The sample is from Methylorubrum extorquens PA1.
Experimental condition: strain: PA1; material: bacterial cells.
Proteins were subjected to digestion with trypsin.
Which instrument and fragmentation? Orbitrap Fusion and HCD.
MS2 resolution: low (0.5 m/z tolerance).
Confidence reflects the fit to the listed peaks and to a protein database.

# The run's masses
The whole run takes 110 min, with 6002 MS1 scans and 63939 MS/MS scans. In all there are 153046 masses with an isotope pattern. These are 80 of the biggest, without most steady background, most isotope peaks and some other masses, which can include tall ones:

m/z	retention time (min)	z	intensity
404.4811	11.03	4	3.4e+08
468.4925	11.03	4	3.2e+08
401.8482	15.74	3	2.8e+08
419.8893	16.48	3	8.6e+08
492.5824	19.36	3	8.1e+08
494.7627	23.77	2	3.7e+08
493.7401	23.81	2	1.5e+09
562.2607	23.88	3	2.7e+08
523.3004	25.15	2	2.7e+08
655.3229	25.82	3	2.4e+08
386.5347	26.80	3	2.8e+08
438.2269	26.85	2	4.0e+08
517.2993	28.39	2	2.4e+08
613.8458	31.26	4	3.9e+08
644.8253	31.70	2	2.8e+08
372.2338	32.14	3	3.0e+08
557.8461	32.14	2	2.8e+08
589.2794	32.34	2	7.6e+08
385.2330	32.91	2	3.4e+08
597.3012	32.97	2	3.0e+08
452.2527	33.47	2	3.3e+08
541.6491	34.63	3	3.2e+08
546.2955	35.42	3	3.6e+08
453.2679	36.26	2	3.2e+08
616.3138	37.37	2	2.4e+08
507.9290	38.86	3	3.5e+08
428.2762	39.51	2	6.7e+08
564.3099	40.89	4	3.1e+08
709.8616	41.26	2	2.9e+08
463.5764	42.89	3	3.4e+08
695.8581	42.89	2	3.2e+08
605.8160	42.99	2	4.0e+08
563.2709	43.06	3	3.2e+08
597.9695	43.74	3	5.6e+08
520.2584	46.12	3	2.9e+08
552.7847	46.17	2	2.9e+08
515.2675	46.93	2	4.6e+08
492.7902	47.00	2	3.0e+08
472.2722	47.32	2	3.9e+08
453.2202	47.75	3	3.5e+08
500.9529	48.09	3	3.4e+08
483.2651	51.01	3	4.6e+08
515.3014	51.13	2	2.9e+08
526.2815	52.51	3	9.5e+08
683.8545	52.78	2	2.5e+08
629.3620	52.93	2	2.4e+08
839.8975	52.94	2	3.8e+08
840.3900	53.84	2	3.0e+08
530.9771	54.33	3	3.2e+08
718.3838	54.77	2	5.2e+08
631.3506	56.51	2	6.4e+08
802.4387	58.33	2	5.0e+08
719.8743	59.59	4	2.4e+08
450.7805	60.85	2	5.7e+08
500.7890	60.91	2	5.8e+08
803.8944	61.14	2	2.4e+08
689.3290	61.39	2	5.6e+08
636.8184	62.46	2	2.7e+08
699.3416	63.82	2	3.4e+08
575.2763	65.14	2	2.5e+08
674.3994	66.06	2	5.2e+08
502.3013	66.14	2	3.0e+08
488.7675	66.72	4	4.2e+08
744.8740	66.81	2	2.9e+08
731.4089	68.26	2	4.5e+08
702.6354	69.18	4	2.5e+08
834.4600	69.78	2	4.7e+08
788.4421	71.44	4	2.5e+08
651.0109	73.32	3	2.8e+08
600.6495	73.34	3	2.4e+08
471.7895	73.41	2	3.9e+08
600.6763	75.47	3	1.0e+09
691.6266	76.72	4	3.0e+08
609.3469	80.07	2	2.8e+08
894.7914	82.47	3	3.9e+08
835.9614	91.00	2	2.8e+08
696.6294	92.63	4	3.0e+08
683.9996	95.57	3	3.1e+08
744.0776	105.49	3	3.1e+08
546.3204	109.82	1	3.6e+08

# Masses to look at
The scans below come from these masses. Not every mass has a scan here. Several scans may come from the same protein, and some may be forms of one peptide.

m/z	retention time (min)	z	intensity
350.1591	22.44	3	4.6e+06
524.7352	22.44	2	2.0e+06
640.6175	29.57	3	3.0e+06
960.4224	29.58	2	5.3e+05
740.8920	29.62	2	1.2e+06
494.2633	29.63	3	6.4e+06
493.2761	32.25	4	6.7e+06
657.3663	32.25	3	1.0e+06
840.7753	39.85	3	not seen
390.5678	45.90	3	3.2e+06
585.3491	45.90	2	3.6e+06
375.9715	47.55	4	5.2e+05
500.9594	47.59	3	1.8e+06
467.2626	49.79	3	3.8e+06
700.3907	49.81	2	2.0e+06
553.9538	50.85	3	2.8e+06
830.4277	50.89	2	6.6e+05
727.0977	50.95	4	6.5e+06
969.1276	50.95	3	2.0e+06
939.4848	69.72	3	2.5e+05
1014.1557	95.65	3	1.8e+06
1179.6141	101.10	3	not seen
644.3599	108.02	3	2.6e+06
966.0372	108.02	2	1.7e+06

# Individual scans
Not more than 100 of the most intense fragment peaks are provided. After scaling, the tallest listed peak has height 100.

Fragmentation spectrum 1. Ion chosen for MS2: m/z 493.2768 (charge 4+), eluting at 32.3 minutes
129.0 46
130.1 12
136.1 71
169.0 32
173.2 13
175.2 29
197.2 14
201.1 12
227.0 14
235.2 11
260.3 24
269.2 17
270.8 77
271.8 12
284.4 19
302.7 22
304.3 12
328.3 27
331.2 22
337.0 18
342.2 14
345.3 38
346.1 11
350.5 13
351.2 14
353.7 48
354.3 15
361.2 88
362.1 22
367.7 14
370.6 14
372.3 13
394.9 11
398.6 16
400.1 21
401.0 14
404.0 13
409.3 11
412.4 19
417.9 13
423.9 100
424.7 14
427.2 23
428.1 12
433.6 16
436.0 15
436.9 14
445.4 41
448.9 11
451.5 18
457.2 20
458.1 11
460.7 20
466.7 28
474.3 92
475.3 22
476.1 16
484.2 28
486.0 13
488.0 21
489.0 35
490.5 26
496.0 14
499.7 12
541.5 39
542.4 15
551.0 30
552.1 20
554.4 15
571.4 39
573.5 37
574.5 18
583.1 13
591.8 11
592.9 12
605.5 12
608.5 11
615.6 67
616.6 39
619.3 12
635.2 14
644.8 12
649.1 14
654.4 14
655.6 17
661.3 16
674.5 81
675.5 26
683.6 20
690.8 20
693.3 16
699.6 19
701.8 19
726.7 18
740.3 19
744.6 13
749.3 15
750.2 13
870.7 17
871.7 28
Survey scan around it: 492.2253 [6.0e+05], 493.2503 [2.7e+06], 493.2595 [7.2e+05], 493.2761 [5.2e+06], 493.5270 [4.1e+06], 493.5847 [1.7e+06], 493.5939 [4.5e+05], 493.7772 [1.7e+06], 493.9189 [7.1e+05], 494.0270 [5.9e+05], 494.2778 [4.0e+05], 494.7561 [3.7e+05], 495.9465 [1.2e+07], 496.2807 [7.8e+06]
Ions assigned:
m/z 175.2: y1+ +R
m/z 304.3: y2+ +E
m/z 361.2: y3+ +G
m/z 474.3: y4+ +L
m/z 573.5: y5+ +V
m/z 674.5: y6+ +T
m/z 870.7: y8+ +PV
m/z 372.3: b3+ +SRK
m/z 683.6: b6+ +PVD
m/z 871.7: b8+ +GM
m/z 649.1: b12++
m/z 699.6: b13++ +T
m/z 489.0: precursor-H2O++++
m/z 362.1: y3+ M+1
m/z 475.3: y4+ M+1
m/z 574.5: y5+ M+1
m/z 675.5: y6+ M+1
Leading candidate: SRKPVDGMTKPVTVLGER [0.99]
Source protein: DNA gyrase subunit B (gyrB, A0A2N9ARK0, Methylorubrum extorquens)

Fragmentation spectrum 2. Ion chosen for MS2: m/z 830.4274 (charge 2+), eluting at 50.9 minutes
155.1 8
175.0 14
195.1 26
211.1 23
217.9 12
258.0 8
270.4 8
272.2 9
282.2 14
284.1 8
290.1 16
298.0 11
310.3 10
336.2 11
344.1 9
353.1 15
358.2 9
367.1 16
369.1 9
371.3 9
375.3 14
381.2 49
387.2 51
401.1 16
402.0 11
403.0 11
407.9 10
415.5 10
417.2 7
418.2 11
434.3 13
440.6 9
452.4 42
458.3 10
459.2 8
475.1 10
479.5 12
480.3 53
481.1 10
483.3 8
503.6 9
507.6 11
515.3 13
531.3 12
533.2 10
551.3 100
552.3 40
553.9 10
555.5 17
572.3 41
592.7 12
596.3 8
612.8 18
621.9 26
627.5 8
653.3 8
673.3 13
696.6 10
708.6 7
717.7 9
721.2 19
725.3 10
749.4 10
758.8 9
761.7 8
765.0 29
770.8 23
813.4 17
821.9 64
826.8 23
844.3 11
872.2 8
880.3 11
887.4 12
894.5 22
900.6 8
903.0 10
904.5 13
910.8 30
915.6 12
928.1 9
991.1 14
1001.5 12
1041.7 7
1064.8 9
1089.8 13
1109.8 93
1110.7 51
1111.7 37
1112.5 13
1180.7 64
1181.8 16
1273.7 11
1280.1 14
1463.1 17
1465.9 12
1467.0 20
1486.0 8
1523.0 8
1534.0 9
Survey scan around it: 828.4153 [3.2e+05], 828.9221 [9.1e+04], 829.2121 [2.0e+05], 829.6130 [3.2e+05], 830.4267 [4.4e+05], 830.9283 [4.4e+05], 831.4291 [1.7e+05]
Ions assigned:
m/z 175.0: y1+ +R
m/z 290.1: y2+ +D
m/z 418.2: y4+ +AG
m/z 515.3: y5+ +P
m/z 572.3: y6+ +G
m/z 1109.8: y11+
m/z 555.5: y11++
m/z 1180.7: y12+ +A
m/z 1465.9: y15+ +DAV
m/z 1523.0: y16+ +G
m/z 195.1: b2+ +HG
m/z 310.3: b3+ +D
m/z 381.2: b4+ +A
m/z 480.3: b5+ +V
m/z 551.3: b6+ +A
m/z 272.2: y2-H2O+
m/z 653.3: y7-H2O+
m/z 533.2: b6-H2O+
m/z 282.2: a3+
m/z 452.4: a5+
m/z 821.9: precursor-H2O++
m/z 552.3: b6+ M+1
m/z 1110.7: y11+ M+1
m/z 1181.8: y12+ M+1
Leading candidate: HGDAVAPLEVVGPAGDR [0.99]
Source protein: DNA gyrase subunit B (gyrB, A0A2N9ARK0, Methylorubrum extorquens)

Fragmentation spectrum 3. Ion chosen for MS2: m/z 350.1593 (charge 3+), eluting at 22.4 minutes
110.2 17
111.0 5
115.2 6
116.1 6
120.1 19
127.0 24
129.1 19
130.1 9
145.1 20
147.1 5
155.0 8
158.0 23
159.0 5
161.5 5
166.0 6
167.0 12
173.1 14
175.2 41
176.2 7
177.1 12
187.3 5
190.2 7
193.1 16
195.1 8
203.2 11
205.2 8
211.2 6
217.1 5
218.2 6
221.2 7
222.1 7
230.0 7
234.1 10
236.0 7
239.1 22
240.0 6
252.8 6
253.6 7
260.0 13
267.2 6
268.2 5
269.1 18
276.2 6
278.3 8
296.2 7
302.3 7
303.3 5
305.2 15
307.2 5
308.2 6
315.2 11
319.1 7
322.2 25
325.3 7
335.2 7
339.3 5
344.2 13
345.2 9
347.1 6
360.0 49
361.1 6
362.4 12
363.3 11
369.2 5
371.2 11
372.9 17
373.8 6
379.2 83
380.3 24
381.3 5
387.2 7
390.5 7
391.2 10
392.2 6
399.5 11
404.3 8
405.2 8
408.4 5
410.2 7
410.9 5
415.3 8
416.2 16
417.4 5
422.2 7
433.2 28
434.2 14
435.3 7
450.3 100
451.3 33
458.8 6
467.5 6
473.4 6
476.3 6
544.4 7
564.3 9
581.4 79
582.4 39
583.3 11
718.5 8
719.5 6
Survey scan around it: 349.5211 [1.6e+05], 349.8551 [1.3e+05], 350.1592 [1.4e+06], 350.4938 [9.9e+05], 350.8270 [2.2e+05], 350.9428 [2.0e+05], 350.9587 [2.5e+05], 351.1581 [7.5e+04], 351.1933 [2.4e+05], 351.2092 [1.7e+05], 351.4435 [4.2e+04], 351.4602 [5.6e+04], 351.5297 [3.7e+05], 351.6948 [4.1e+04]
Ions assigned:
m/z 175.2: y1+ +R
m/z 322.2: y2+ +F
m/z 379.2: y3+ +G
m/z 450.3: y4+ +A
m/z 581.4: y5+ +M
m/z 718.5: y6+ +H
m/z 360.0: y6++
m/z 410.2: y7++ +T
m/z 173.1: b2+ +DG
m/z 230.0: b3+ +G
m/z 305.2: y2-NH3+
m/z 433.2: y4-NH3+
m/z 155.0: b2-H2O+
m/z 145.1: a2+
m/z 110.2: immonium H
m/z 120.1: immonium F
m/z 380.3: y3+ M+1
m/z 451.3: y4+ M+1
m/z 582.4: y5+ M+1
Leading candidate: DGGTHMAGFR [0.99]
Source protein: DNA gyrase subunit B (gyrB, A0A2N9ARK0, Methylorubrum extorquens)

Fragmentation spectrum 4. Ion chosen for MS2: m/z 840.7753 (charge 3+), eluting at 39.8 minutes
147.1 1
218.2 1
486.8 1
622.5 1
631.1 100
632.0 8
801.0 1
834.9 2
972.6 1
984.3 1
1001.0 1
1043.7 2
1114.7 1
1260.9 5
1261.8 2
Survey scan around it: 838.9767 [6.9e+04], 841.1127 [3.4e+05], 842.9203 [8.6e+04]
Ions assigned: -
Leading candidate: none found

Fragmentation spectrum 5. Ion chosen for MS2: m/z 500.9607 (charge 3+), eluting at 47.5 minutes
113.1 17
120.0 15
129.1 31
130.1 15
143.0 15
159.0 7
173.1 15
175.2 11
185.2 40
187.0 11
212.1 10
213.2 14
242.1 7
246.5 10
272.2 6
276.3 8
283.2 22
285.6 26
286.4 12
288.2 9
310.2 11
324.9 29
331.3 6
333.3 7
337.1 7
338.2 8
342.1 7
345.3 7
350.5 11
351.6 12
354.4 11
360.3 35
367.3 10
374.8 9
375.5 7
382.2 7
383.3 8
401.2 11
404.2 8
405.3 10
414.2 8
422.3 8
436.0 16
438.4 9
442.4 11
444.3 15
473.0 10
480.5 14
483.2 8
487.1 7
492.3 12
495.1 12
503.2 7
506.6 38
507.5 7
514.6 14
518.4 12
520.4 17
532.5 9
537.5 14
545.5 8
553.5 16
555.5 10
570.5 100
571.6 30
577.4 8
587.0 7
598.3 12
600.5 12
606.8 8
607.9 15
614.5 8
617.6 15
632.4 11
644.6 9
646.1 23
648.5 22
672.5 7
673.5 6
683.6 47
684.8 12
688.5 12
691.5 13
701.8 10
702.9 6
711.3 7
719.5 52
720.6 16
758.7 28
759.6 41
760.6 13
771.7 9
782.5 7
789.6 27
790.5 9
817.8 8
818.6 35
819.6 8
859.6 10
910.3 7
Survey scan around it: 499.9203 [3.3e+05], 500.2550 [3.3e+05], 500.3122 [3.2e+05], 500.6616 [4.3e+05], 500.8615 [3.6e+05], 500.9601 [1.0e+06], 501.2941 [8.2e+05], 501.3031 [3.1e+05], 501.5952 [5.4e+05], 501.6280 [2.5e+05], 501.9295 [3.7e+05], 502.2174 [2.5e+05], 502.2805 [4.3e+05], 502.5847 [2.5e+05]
Ions assigned:
m/z 360.3: y3+ +RGK
m/z 570.5: y5+ +PL
m/z 683.6: y6+ +L
m/z 782.5: y7+ +V
m/z 272.2: b2+ +DR
m/z 520.4: b4+ +TF
m/z 648.5: b5+ +Q
m/z 324.9: b5++
m/z 719.5: b6+ +A
m/z 818.6: b7+ +V
m/z 345.3: a3+
m/z 492.3: a4+
m/z 120.0: immonium F
m/z 684.8: y6+ M+1
m/z 720.6: b6+ M+1
m/z 819.6: b7+ M+1
Leading candidate: DRTFQAVLPLRGK [0.99]
Source protein: DNA gyrase subunit B (gyrB, A0A2N9ARK0, Methylorubrum extorquens)

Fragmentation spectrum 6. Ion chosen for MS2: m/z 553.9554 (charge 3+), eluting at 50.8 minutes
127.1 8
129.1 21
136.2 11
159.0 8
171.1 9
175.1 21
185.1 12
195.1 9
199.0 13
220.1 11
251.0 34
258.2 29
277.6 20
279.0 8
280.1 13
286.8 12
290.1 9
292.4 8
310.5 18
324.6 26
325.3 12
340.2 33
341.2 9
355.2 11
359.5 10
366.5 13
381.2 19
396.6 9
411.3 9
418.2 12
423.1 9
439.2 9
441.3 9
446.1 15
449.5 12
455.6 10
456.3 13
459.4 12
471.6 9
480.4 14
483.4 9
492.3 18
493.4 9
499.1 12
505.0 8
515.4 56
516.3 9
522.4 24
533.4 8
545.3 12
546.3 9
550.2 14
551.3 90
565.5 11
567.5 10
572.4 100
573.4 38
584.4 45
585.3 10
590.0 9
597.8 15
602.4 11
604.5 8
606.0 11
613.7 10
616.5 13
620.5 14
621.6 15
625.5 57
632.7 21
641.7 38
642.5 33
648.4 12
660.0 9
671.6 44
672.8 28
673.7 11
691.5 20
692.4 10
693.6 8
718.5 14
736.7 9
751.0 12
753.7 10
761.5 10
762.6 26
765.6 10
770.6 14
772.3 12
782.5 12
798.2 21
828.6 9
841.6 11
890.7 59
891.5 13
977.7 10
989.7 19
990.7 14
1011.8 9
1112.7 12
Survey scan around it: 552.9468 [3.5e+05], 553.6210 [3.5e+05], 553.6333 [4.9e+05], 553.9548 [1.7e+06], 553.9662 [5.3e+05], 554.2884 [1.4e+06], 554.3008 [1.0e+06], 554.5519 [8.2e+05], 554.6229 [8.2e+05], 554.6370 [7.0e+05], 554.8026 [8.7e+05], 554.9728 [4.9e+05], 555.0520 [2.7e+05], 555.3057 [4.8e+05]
Same neutral mass as scan 2, at another charge and at about the same time. Recurring here: scan 2's b2+, b5+, b6+, y1+, y2+, y4+, y5+ and y6+.
Ions assigned:
m/z 175.1: y1+ +R
m/z 290.1: y2+ +D
m/z 418.2: y4+ +AG
m/z 515.4: y5+ +P
m/z 572.4: y6+ +G
m/z 671.6: y7+ +V
m/z 770.6: y8+ +V
m/z 195.1: b2+ +HG
m/z 480.4: b5+ +DAV
m/z 551.3: b6+ +A
m/z 648.4: b7+ +P
m/z 761.5: b8+ +L
m/z 890.7: b9+ +E
m/z 446.1: b9++
m/z 989.7: b10+ +V
m/z 533.4: b6-H2O+
m/z 381.2: b4+ or b8++
m/z 516.3: y5+ M+1
m/z 891.5: b9+ M+1
m/z 990.7: b10+ M+1
Leading candidate: HGDAVAPLEVVGPAGDR [0.99]
Source protein: DNA gyrase subunit B (gyrB, A0A2N9ARK0, Methylorubrum extorquens)

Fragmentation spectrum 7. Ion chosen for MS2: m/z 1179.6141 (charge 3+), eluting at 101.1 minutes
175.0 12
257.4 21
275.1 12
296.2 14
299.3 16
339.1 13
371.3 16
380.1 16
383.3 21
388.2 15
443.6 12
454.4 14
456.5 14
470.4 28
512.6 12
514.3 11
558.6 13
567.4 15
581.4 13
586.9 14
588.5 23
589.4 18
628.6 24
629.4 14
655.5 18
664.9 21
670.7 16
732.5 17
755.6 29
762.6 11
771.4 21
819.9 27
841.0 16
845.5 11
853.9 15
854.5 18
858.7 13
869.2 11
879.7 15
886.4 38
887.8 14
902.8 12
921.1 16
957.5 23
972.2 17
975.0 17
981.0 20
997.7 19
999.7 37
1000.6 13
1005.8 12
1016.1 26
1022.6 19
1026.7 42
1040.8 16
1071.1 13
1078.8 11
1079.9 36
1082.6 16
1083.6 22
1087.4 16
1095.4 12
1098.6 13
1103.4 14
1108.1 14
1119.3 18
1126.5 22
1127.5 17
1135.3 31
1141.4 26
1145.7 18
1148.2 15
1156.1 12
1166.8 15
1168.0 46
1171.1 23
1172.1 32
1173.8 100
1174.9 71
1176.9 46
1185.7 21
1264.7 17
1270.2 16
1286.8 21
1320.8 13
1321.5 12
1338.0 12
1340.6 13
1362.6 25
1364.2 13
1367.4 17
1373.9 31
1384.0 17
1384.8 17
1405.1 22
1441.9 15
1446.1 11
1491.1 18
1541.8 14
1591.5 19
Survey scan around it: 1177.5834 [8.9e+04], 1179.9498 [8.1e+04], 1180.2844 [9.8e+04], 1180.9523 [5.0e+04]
Ions assigned:
m/z 628.6: y6+
m/z 886.4: y8+ +EE
m/z 999.7: y9+ +L
m/z 1185.7: y10+ +W
m/z 1286.8: y11+ +T
m/z 1373.9: y12+ +S
m/z 1340.6: y24++
m/z 456.5: b4+
m/z 858.7: b8+
m/z 819.9: b15++
m/z 1126.5: b21++
m/z 1176.9: b22++ +T
m/z 1168.0: b22-H2O++
m/z 997.7: b18++ or b9-NH3+
m/z 1173.8: precursor-H2O+++
m/z 1000.6: y9+ M+1
Leading candidate: DKLVSSEVRPAVENILNEGLSTWLEENPAQAK [0.90]
Source protein: DNA gyrase subunit B (gyrB, A0A2N9ARK0, Methylorubrum extorquens)

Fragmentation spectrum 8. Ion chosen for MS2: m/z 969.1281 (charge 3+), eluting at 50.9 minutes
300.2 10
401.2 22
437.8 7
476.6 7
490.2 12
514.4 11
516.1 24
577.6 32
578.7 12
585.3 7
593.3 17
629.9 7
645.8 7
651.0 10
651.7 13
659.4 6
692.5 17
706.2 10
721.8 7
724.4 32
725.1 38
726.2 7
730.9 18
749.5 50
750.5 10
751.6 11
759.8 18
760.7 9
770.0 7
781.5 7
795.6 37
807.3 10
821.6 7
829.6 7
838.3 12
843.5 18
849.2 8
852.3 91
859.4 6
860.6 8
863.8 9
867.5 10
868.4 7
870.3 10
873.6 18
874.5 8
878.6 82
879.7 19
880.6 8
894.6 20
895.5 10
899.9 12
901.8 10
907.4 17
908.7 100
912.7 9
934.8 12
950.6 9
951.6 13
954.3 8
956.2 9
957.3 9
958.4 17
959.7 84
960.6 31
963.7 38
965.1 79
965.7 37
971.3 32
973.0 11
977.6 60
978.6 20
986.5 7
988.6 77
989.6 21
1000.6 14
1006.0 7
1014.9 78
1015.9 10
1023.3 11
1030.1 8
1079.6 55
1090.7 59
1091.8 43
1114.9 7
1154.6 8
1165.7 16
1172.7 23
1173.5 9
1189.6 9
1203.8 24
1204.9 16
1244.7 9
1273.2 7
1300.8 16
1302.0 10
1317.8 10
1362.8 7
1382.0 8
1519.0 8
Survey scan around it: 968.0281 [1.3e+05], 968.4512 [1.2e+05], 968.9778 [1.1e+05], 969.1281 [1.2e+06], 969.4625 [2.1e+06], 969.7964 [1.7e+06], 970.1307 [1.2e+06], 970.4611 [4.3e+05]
Ions assigned:
m/z 577.6: y7+
m/z 692.5: y8+ +D
m/z 749.5: y9+ +G
m/z 878.6: y10+ +E
m/z 977.6: y11+ +V
m/z 1090.7: y12+ +L
m/z 1203.8: y13+ +L
m/z 867.5: y17++
m/z 959.7: y19++ +PS
m/z 300.2: b3+ +LAD
m/z 873.6: b7+
m/z 988.6: b8+ +D
m/z 1172.7: b10+ +PS
m/z 1300.8: b11+ +K
m/z 651.0: b11++
m/z 795.6: b13++ +C[+57.0215]E
m/z 852.3: b14++ +L
m/z 908.7: b15++ +L
m/z 965.1: b16++ +L
m/z 1014.9: b17++ +V
m/z 860.6: y10-H2O+
m/z 1154.6: b10-H2O+
m/z 956.2: b16-H2O++
m/z 578.7: y7+ M+1
m/z 750.5: y9+ M+1
m/z 874.5: b7+ M+1
m/z 879.7: y10+ M+1
m/z 978.6: y11+ M+1
m/z 989.6: b8+ M+1
m/z 1091.8: y12+ M+1
m/z 1173.5: b10+ M+1
m/z 1204.9: y13+ M+1
m/z 1302.0: b11+ M+1
Leading candidate: LADC[+57.0215]QERDPSKC[+57.0215]ELLLVEGDSAGGSAK [0.99]
Source protein: DNA gyrase subunit B (gyrB, A0A2N9ARK0, Methylorubrum extorquens)

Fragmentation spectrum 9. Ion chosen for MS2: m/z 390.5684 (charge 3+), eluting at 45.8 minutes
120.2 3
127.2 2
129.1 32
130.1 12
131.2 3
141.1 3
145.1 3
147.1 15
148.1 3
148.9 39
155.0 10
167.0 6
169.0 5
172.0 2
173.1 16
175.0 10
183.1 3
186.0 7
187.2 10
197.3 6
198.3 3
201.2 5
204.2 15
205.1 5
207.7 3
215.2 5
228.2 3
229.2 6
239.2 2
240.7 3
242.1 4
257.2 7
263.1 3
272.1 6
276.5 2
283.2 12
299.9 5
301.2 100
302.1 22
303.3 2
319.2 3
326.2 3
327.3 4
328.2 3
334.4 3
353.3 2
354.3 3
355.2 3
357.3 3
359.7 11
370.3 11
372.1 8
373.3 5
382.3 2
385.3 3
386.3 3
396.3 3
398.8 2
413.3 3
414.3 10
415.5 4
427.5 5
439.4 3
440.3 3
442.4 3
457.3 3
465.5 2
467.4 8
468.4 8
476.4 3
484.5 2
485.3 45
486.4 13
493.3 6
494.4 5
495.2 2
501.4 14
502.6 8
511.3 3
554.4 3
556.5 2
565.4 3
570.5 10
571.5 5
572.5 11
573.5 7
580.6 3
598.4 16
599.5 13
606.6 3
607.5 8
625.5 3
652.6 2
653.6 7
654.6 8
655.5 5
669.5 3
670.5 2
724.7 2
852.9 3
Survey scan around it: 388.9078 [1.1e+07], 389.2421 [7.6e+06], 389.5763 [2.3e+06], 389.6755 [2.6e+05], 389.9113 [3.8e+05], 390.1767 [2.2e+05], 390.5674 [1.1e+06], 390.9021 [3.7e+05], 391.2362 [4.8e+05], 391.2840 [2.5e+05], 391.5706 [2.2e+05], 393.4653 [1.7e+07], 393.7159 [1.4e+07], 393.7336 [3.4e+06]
Ions assigned:
m/z 147.1: y1+ +K
m/z 204.2: y2+ +G
m/z 301.2: y3+ +P
m/z 414.3: y4+ +L
m/z 501.4: y5+ +S
m/z 572.5: y6+ +A
m/z 257.2: b3+ +KGA
m/z 370.3: b4+ +L
m/z 485.3: b5+ +D
m/z 598.4: b6+ +I
m/z 669.5: b7+ +A
m/z 187.2: y2-NH3+
m/z 283.2: y3-H2O+
m/z 239.2: b3-H2O+
m/z 467.4: b5-H2O+
m/z 229.2: a3+
m/z 129.1: b3++ or y1-H2O+
m/z 415.5: y4+ M+1
m/z 486.4: b5+ M+1
Leading candidate: KGALDIASLPGK [0.99]
Source protein: DNA gyrase subunit B (gyrB, A0A2N9ARK0, Methylorubrum extorquens)

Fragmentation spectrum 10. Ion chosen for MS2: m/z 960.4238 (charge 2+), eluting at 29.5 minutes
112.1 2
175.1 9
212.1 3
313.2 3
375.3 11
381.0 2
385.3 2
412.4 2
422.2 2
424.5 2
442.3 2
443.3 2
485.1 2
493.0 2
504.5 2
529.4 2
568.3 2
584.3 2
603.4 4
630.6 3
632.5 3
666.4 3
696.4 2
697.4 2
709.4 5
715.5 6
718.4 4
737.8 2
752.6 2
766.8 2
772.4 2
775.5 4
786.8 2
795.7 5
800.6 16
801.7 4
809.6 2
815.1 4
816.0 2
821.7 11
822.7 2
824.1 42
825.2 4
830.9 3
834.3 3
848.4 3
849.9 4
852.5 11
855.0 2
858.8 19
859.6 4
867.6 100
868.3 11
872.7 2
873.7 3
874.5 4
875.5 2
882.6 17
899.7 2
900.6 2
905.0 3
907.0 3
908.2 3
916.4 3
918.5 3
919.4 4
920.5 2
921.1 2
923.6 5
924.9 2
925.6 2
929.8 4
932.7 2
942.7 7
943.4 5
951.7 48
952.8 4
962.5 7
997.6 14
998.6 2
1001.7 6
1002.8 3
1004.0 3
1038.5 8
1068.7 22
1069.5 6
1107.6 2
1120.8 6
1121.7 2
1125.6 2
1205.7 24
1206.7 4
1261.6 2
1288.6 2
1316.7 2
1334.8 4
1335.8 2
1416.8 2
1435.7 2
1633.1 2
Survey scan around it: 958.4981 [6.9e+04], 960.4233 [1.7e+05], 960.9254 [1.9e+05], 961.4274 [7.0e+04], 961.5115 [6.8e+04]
Ions assigned:
m/z 175.1: y1+ +R
m/z 375.3: y3+ +SI
m/z 504.5: y4+ +E
m/z 632.5: y6+ +GA
m/z 795.7: y7+ +Y
m/z 882.6: y8+ +S
m/z 997.6: y9+ +D
m/z 1068.7: y10+ +A
m/z 1205.7: y11+ +H
m/z 603.4: y11++
m/z 1334.8: y12+ +E
m/z 1435.7: y13+ +T
m/z 775.5: y14++ +N
m/z 824.1: y15++ +P
m/z 867.6: y16++ +S
m/z 715.5: b7+
m/z 852.5: b8+ +H
m/z 923.6: b9+ +A
m/z 1038.5: b10+ +D
m/z 1125.6: b11+ +S
m/z 1288.6: b12+ +Y
m/z 1416.8: b14+ +GA
m/z 1316.7: y12-H2O+
m/z 858.8: y16-H2O++
m/z 568.3: b6-H2O+
m/z 697.4: b7-H2O+
m/z 1107.6: b11-H2O+
m/z 951.7: precursor-H2O++
m/z 998.6: y9+ M+1
m/z 1069.5: y10+ M+1
m/z 1206.7: y11+ M+1
m/z 1335.8: y12+ M+1
Leading candidate: ADSPNTEHADSYGAESIR [0.99]
Source protein: DNA gyrase subunit B (gyrB, A0A2N9ARK0, Methylorubrum extorquens)

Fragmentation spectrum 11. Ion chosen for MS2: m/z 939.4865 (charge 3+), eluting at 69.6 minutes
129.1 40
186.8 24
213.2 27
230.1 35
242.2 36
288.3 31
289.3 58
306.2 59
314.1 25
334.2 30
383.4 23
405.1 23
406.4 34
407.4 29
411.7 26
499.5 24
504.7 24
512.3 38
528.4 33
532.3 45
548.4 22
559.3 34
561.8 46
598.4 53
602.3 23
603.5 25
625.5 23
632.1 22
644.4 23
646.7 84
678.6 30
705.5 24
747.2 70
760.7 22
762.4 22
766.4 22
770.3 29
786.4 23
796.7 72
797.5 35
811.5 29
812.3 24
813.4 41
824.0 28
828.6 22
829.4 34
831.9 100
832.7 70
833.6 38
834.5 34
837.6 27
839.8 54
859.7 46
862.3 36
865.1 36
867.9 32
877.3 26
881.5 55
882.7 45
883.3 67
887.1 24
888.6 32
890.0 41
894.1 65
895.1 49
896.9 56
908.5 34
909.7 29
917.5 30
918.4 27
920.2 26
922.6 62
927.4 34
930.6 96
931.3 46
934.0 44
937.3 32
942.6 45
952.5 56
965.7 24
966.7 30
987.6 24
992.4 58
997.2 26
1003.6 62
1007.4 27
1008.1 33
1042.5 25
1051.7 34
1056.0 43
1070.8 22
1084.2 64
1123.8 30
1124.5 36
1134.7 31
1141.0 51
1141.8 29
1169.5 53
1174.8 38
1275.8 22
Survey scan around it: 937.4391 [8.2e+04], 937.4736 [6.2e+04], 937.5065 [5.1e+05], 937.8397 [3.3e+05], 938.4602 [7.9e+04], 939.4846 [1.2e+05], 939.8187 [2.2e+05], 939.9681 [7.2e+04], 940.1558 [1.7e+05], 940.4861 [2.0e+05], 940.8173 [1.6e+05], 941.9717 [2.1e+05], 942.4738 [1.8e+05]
Ions assigned: -
Leading candidate: unknown

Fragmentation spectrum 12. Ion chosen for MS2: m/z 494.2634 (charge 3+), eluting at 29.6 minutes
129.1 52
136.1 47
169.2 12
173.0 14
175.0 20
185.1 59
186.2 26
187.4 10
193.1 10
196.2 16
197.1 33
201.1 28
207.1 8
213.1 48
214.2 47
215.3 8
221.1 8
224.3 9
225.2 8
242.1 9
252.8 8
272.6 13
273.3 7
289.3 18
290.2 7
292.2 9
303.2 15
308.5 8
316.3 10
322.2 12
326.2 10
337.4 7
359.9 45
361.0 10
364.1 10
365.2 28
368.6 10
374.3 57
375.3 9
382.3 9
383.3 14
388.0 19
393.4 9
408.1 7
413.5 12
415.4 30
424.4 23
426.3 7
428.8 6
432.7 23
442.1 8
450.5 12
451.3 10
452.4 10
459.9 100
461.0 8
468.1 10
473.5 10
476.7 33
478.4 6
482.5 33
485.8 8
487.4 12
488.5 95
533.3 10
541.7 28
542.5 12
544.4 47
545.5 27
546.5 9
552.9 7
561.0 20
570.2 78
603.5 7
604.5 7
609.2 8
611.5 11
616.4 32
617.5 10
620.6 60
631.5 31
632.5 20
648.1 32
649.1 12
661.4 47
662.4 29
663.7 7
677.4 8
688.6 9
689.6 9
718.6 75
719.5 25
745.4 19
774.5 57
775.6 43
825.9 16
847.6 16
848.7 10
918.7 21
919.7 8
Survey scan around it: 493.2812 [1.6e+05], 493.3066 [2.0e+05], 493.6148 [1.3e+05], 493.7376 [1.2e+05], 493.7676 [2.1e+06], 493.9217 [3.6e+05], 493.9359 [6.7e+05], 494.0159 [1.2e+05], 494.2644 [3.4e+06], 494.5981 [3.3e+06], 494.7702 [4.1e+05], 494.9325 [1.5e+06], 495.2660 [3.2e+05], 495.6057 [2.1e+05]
Ions assigned:
m/z 175.0: y1+ +R
m/z 303.2: y2+ +K
m/z 374.3: y3+ +A
m/z 487.4: y4+ +I
m/z 544.4: y5+ +G
m/z 631.5: y6+ +S
m/z 718.6: y7+ +S
m/z 359.9: y7++
m/z 847.6: y8+ +E
m/z 424.4: y8++
m/z 918.7: y9+ +A
m/z 459.9: y9++
m/z 570.2: y11++ +GY
m/z 620.6: y12++ +T
m/z 242.1: b2+ +QL
m/z 383.3: b4-NH3+
m/z 382.3: b7++ or b4-H2O+
m/z 488.5: precursor-H2O+++
m/z 136.1: immonium Y
m/z 375.3: y3+ M+1
m/z 719.5: y7+ M+1
m/z 848.7: y8+ M+1
m/z 919.7: y9+ M+1
Leading candidate: QLTGYAESSGIAKR [0.99]
Source protein: DNA gyrase subunit B (gyrB, A0A2N9ARK0, Methylorubrum extorquens)

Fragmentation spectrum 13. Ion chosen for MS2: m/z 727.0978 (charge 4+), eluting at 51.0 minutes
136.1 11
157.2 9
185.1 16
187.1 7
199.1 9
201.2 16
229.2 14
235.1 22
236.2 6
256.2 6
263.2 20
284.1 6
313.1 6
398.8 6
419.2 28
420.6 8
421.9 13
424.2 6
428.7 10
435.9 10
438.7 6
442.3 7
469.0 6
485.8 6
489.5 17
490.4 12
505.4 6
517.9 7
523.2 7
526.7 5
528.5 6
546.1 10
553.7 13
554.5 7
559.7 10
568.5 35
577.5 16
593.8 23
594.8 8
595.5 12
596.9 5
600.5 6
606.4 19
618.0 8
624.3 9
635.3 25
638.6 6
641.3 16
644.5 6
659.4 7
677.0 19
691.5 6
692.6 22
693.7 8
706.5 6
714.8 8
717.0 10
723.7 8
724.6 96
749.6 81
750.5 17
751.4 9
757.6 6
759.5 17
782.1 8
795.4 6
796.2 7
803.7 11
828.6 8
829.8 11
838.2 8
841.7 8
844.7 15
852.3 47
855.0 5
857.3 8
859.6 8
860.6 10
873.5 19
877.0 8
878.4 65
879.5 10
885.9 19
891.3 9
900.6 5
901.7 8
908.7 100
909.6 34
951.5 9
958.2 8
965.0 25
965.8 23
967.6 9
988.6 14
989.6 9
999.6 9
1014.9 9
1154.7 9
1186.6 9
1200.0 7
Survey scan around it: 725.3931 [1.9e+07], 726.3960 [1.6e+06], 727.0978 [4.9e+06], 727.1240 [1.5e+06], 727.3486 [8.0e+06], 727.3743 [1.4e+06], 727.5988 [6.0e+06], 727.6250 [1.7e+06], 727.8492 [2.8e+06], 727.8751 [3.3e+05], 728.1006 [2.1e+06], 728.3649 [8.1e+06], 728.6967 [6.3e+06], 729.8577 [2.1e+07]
Same neutral mass as scan 8, in a different charge state and at about the same time. The peaks in common include scan 8's b14++, b15++, b16++, b17++, y7+, y8+, y9+ and y10+.
Ions assigned:
m/z 419.2: y5+
m/z 577.5: y7+ +SA
m/z 692.6: y8+ +D
m/z 749.6: y9+ +G
m/z 878.4: y10+ +E
m/z 489.5: y11++ +V
m/z 546.1: y12++ +L
m/z 723.7: y15++ +ELL
m/z 803.7: y16++ +C[+57.0215]
m/z 185.1: b2+ +LA
m/z 873.5: b7+
m/z 988.6: b8+ +D
m/z 852.3: b14++
m/z 568.5: b14+++
m/z 908.7: b15++ +L
m/z 606.4: b15+++
m/z 965.0: b16++ +L
m/z 1014.9: b17++ +V
m/z 677.0: b17+++
m/z 724.6: y21-H2O+++
m/z 442.3: b4-H2O+
m/z 1154.7: b10-H2O+
m/z 157.2: a2+
m/z 693.7: y8+ M+1
m/z 750.5: y9+ M+1
m/z 879.5: y10+ M+1
m/z 989.6: b8+ M+1
Leading candidate: LADC[+57.0215]QERDPSKC[+57.0215]ELLLVEGDSAGGSAK [0.99]
Source protein: DNA gyrase subunit B (gyrB, A0A2N9ARK0, Methylorubrum extorquens)

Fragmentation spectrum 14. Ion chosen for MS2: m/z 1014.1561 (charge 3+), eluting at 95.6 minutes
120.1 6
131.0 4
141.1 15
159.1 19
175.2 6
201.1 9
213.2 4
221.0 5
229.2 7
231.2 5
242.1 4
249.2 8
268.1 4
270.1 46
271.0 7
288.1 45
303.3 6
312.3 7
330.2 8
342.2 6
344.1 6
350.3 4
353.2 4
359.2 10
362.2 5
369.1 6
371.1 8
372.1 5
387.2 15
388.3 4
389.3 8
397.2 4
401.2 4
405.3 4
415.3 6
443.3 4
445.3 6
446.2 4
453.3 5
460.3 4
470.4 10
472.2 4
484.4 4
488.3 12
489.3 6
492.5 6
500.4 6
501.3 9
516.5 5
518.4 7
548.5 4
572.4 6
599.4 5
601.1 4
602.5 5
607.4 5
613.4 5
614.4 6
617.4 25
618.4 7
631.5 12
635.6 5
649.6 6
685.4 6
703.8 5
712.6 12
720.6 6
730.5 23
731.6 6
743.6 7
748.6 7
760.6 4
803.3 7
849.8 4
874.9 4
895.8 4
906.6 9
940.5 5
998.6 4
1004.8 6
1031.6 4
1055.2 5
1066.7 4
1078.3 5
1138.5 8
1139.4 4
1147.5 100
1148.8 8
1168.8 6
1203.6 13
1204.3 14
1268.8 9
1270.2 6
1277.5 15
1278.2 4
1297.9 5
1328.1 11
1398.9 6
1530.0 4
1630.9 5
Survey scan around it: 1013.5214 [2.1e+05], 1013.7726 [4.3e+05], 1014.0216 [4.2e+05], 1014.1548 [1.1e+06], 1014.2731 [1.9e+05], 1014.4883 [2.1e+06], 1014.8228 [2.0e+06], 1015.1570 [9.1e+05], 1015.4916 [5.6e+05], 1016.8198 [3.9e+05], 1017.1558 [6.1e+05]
Ions assigned:
m/z 175.2: y1+ +R
m/z 303.3: y2+ +K
m/z 743.6: y6+
m/z 906.6: y7+ +Y
m/z 1168.8: y9+ +FD
m/z 1630.9: y13+
m/z 1055.2: y17++
m/z 1147.5: y19++ +PS
m/z 1203.6: y20++ +L
m/z 1277.5: y21++ +F
m/z 1328.1: y22++ +T
m/z 159.1: b2+ +GT
m/z 288.1: b3+ +E
m/z 387.2: b4+ +V
m/z 488.3: b5+ +T
m/z 415.3: y3-NH3+
m/z 141.1: b2-H2O+
m/z 270.1: b3-H2O+
m/z 470.4: b5-H2O+
m/z 617.4: b6-H2O+
m/z 730.5: b7-H2O+
m/z 359.2: a4+
m/z 460.3: a5+
m/z 120.1: immonium F
m/z 388.3: b4+ M+1
m/z 489.3: b5+ M+1
m/z 618.4: b6-H2O+ M+1
m/z 731.6: b7-H2O+ M+1
Leading candidate: GTEVTFLPSTETFTMTEFDYPTLEKR [0.99]
Source protein: DNA gyrase subunit B (gyrB, A0A2N9ARK0, Methylorubrum extorquens)

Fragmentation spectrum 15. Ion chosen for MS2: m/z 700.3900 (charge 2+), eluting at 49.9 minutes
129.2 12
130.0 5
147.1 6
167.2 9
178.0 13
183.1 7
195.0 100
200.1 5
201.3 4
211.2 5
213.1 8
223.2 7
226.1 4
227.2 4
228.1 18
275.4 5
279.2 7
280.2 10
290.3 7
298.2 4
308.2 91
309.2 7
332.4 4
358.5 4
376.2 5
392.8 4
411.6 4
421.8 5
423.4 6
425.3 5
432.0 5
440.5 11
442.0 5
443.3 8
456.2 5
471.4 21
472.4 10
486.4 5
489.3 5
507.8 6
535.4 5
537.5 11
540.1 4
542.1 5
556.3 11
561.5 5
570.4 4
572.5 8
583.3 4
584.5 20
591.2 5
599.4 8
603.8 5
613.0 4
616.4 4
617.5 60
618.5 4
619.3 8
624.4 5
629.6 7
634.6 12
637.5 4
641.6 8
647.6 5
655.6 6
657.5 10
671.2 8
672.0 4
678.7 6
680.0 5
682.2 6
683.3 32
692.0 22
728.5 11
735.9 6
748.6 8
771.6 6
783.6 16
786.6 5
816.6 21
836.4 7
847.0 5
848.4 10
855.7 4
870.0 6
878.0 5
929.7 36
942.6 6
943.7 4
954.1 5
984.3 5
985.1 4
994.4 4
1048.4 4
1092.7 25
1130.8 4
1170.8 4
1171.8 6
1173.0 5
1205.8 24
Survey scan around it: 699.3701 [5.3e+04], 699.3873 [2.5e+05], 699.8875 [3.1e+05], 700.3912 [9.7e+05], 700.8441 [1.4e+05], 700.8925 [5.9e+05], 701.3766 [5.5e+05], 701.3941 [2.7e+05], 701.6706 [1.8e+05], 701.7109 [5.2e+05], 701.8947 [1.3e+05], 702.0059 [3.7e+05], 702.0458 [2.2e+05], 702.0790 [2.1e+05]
Ions assigned:
m/z 423.4: y3+ +LYK
m/z 617.5: y5+ +PP
m/z 816.6: y7+ +AQ
m/z 929.7: y8+ +I
m/z 1092.7: y9+ +Y
m/z 1205.8: y10+ +L
m/z 308.2: b3+ +GHL
m/z 471.4: b4+ +Y
m/z 584.5: b5+ +I
m/z 655.6: b6+ +A
m/z 783.6: b7+ +Q
m/z 129.2: y1-H2O+
m/z 599.4: y5-H2O+
m/z 728.5: y6-NH3+
m/z 290.3: b3-H2O+
m/z 637.5: b6-H2O+
m/z 167.2: a2+
m/z 280.2: a3+
m/z 443.3: a4+
m/z 618.5: y5+ M+1
Leading candidate: GHLYIAQPPLYK [0.99]
Source protein: DNA gyrase subunit B (gyrB, A0A2N9ARK0, Methylorubrum extorquens)

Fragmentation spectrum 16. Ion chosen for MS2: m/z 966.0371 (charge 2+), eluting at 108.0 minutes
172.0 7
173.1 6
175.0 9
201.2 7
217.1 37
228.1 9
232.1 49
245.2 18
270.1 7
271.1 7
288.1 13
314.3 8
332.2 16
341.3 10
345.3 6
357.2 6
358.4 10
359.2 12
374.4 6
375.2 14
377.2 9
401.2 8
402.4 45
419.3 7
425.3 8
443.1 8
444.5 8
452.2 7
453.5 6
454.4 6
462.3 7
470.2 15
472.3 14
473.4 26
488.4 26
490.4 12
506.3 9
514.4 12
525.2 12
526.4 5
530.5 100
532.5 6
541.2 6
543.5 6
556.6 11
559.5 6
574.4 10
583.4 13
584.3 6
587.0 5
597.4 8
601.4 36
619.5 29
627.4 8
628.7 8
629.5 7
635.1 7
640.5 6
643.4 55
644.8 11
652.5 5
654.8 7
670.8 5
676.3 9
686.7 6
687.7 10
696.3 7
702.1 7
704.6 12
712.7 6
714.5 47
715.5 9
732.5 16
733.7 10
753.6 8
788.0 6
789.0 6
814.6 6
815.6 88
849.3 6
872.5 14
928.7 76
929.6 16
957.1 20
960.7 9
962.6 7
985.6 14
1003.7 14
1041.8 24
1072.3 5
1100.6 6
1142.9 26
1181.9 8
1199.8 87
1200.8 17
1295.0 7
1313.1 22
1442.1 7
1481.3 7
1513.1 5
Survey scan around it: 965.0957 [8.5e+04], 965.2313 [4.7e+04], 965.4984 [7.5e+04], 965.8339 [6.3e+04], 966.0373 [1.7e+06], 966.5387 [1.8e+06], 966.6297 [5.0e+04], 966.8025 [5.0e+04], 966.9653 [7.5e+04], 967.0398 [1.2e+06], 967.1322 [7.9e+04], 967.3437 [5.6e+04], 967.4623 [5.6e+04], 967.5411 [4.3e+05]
Ions assigned:
m/z 345.3: y3+ +IGR
m/z 402.4: y4+ +G
m/z 473.4: y5+ +A
m/z 530.5: y6+ +G
m/z 643.4: y7+ +L
m/z 714.5: y8+ +A
m/z 815.6: y9+ +T
m/z 928.7: y10+ +I
m/z 1041.8: y11+ +L
m/z 1142.9: y12+ +T
m/z 1199.8: y13+ +G
m/z 1442.1: y15+ +EI
m/z 1513.1: y16+ +A
m/z 245.2: b2+ +ML
m/z 332.2: b3+ +S
m/z 419.3: b4+ +S
m/z 490.4: b5+ +A
m/z 619.5: b6+ +E
m/z 732.5: b7+ +I
m/z 1003.7: b10+ +GTL
m/z 1295.0: y14-H2O+
m/z 314.3: b3-H2O+
m/z 472.3: b5-H2O+
m/z 601.4: b6-H2O+
m/z 872.5: b9-H2O+
m/z 985.6: b10-H2O+
m/z 217.1: a2+
m/z 462.3: a5+
m/z 704.6: a7+
m/z 957.1: precursor-H2O++
m/z 715.5: y8+ M+1
m/z 929.6: y10+ M+1
m/z 1200.8: y13+ M+1
Leading candidate: MLSSAEIGTLITALGAGIGR [0.99]
Source protein: DNA gyrase subunit B (gyrB, A0A2N9ARK0, Methylorubrum extorquens)

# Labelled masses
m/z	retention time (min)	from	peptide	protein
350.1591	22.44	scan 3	DGGTHMAGFR	gyrB
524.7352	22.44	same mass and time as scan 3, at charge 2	DGGTHMAGFR	gyrB
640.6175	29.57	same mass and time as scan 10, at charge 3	ADSPNTEHADSYGAESIR	gyrB
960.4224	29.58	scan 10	ADSPNTEHADSYGAESIR	gyrB
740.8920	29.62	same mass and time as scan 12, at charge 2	QLTGYAESSGIAKR	gyrB
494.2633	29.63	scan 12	QLTGYAESSGIAKR	gyrB
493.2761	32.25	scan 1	SRKPVDGMTKPVTVLGER	gyrB
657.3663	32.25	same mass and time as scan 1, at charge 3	SRKPVDGMTKPVTVLGER	gyrB
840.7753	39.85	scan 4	unknown	-
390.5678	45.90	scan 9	KGALDIASLPGK	gyrB
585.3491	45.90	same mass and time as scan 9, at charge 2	KGALDIASLPGK	gyrB
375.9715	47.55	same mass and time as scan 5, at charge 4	DRTFQAVLPLRGK	gyrB
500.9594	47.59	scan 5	DRTFQAVLPLRGK	gyrB
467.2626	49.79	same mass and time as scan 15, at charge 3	GHLYIAQPPLYK	gyrB
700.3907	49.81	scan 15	GHLYIAQPPLYK	gyrB
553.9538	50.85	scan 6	HGDAVAPLEVVGPAGDR	gyrB
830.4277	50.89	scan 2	HGDAVAPLEVVGPAGDR	gyrB
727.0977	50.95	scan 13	LADC[+57.0215]QERDPSKC[+57.0215]ELLLVEGDSAGGSAK	gyrB
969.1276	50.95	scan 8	LADC[+57.0215]QERDPSKC[+57.0215]ELLLVEGDSAGGSAK	gyrB
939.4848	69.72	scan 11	unknown	-
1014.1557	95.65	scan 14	GTEVTFLPSTETFTMTEFDYPTLEKR	gyrB
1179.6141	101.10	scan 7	DKLVSSEVRPAVENILNEGLSTWLEENPAQAK	gyrB
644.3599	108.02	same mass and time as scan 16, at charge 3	MLSSAEIGTLITALGAGIGR	gyrB
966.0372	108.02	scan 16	MLSSAEIGTLITALGAGIGR	gyrB

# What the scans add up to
- Scans 1, 2, 3, 5, 6, 7, 8, 9, 10, 12, 13, 14, 15 and 16: 12 peptides of DNA gyrase subunit B (gyrB, A0A2N9ARK0, Methylorubrum extorquens). These scans cover residues 2-19, 155-171, 173-198, 242-259, 289-298, 304-317, 350-381, 407-445, 449-461, 473-492 and 542-553 of its 815 residues.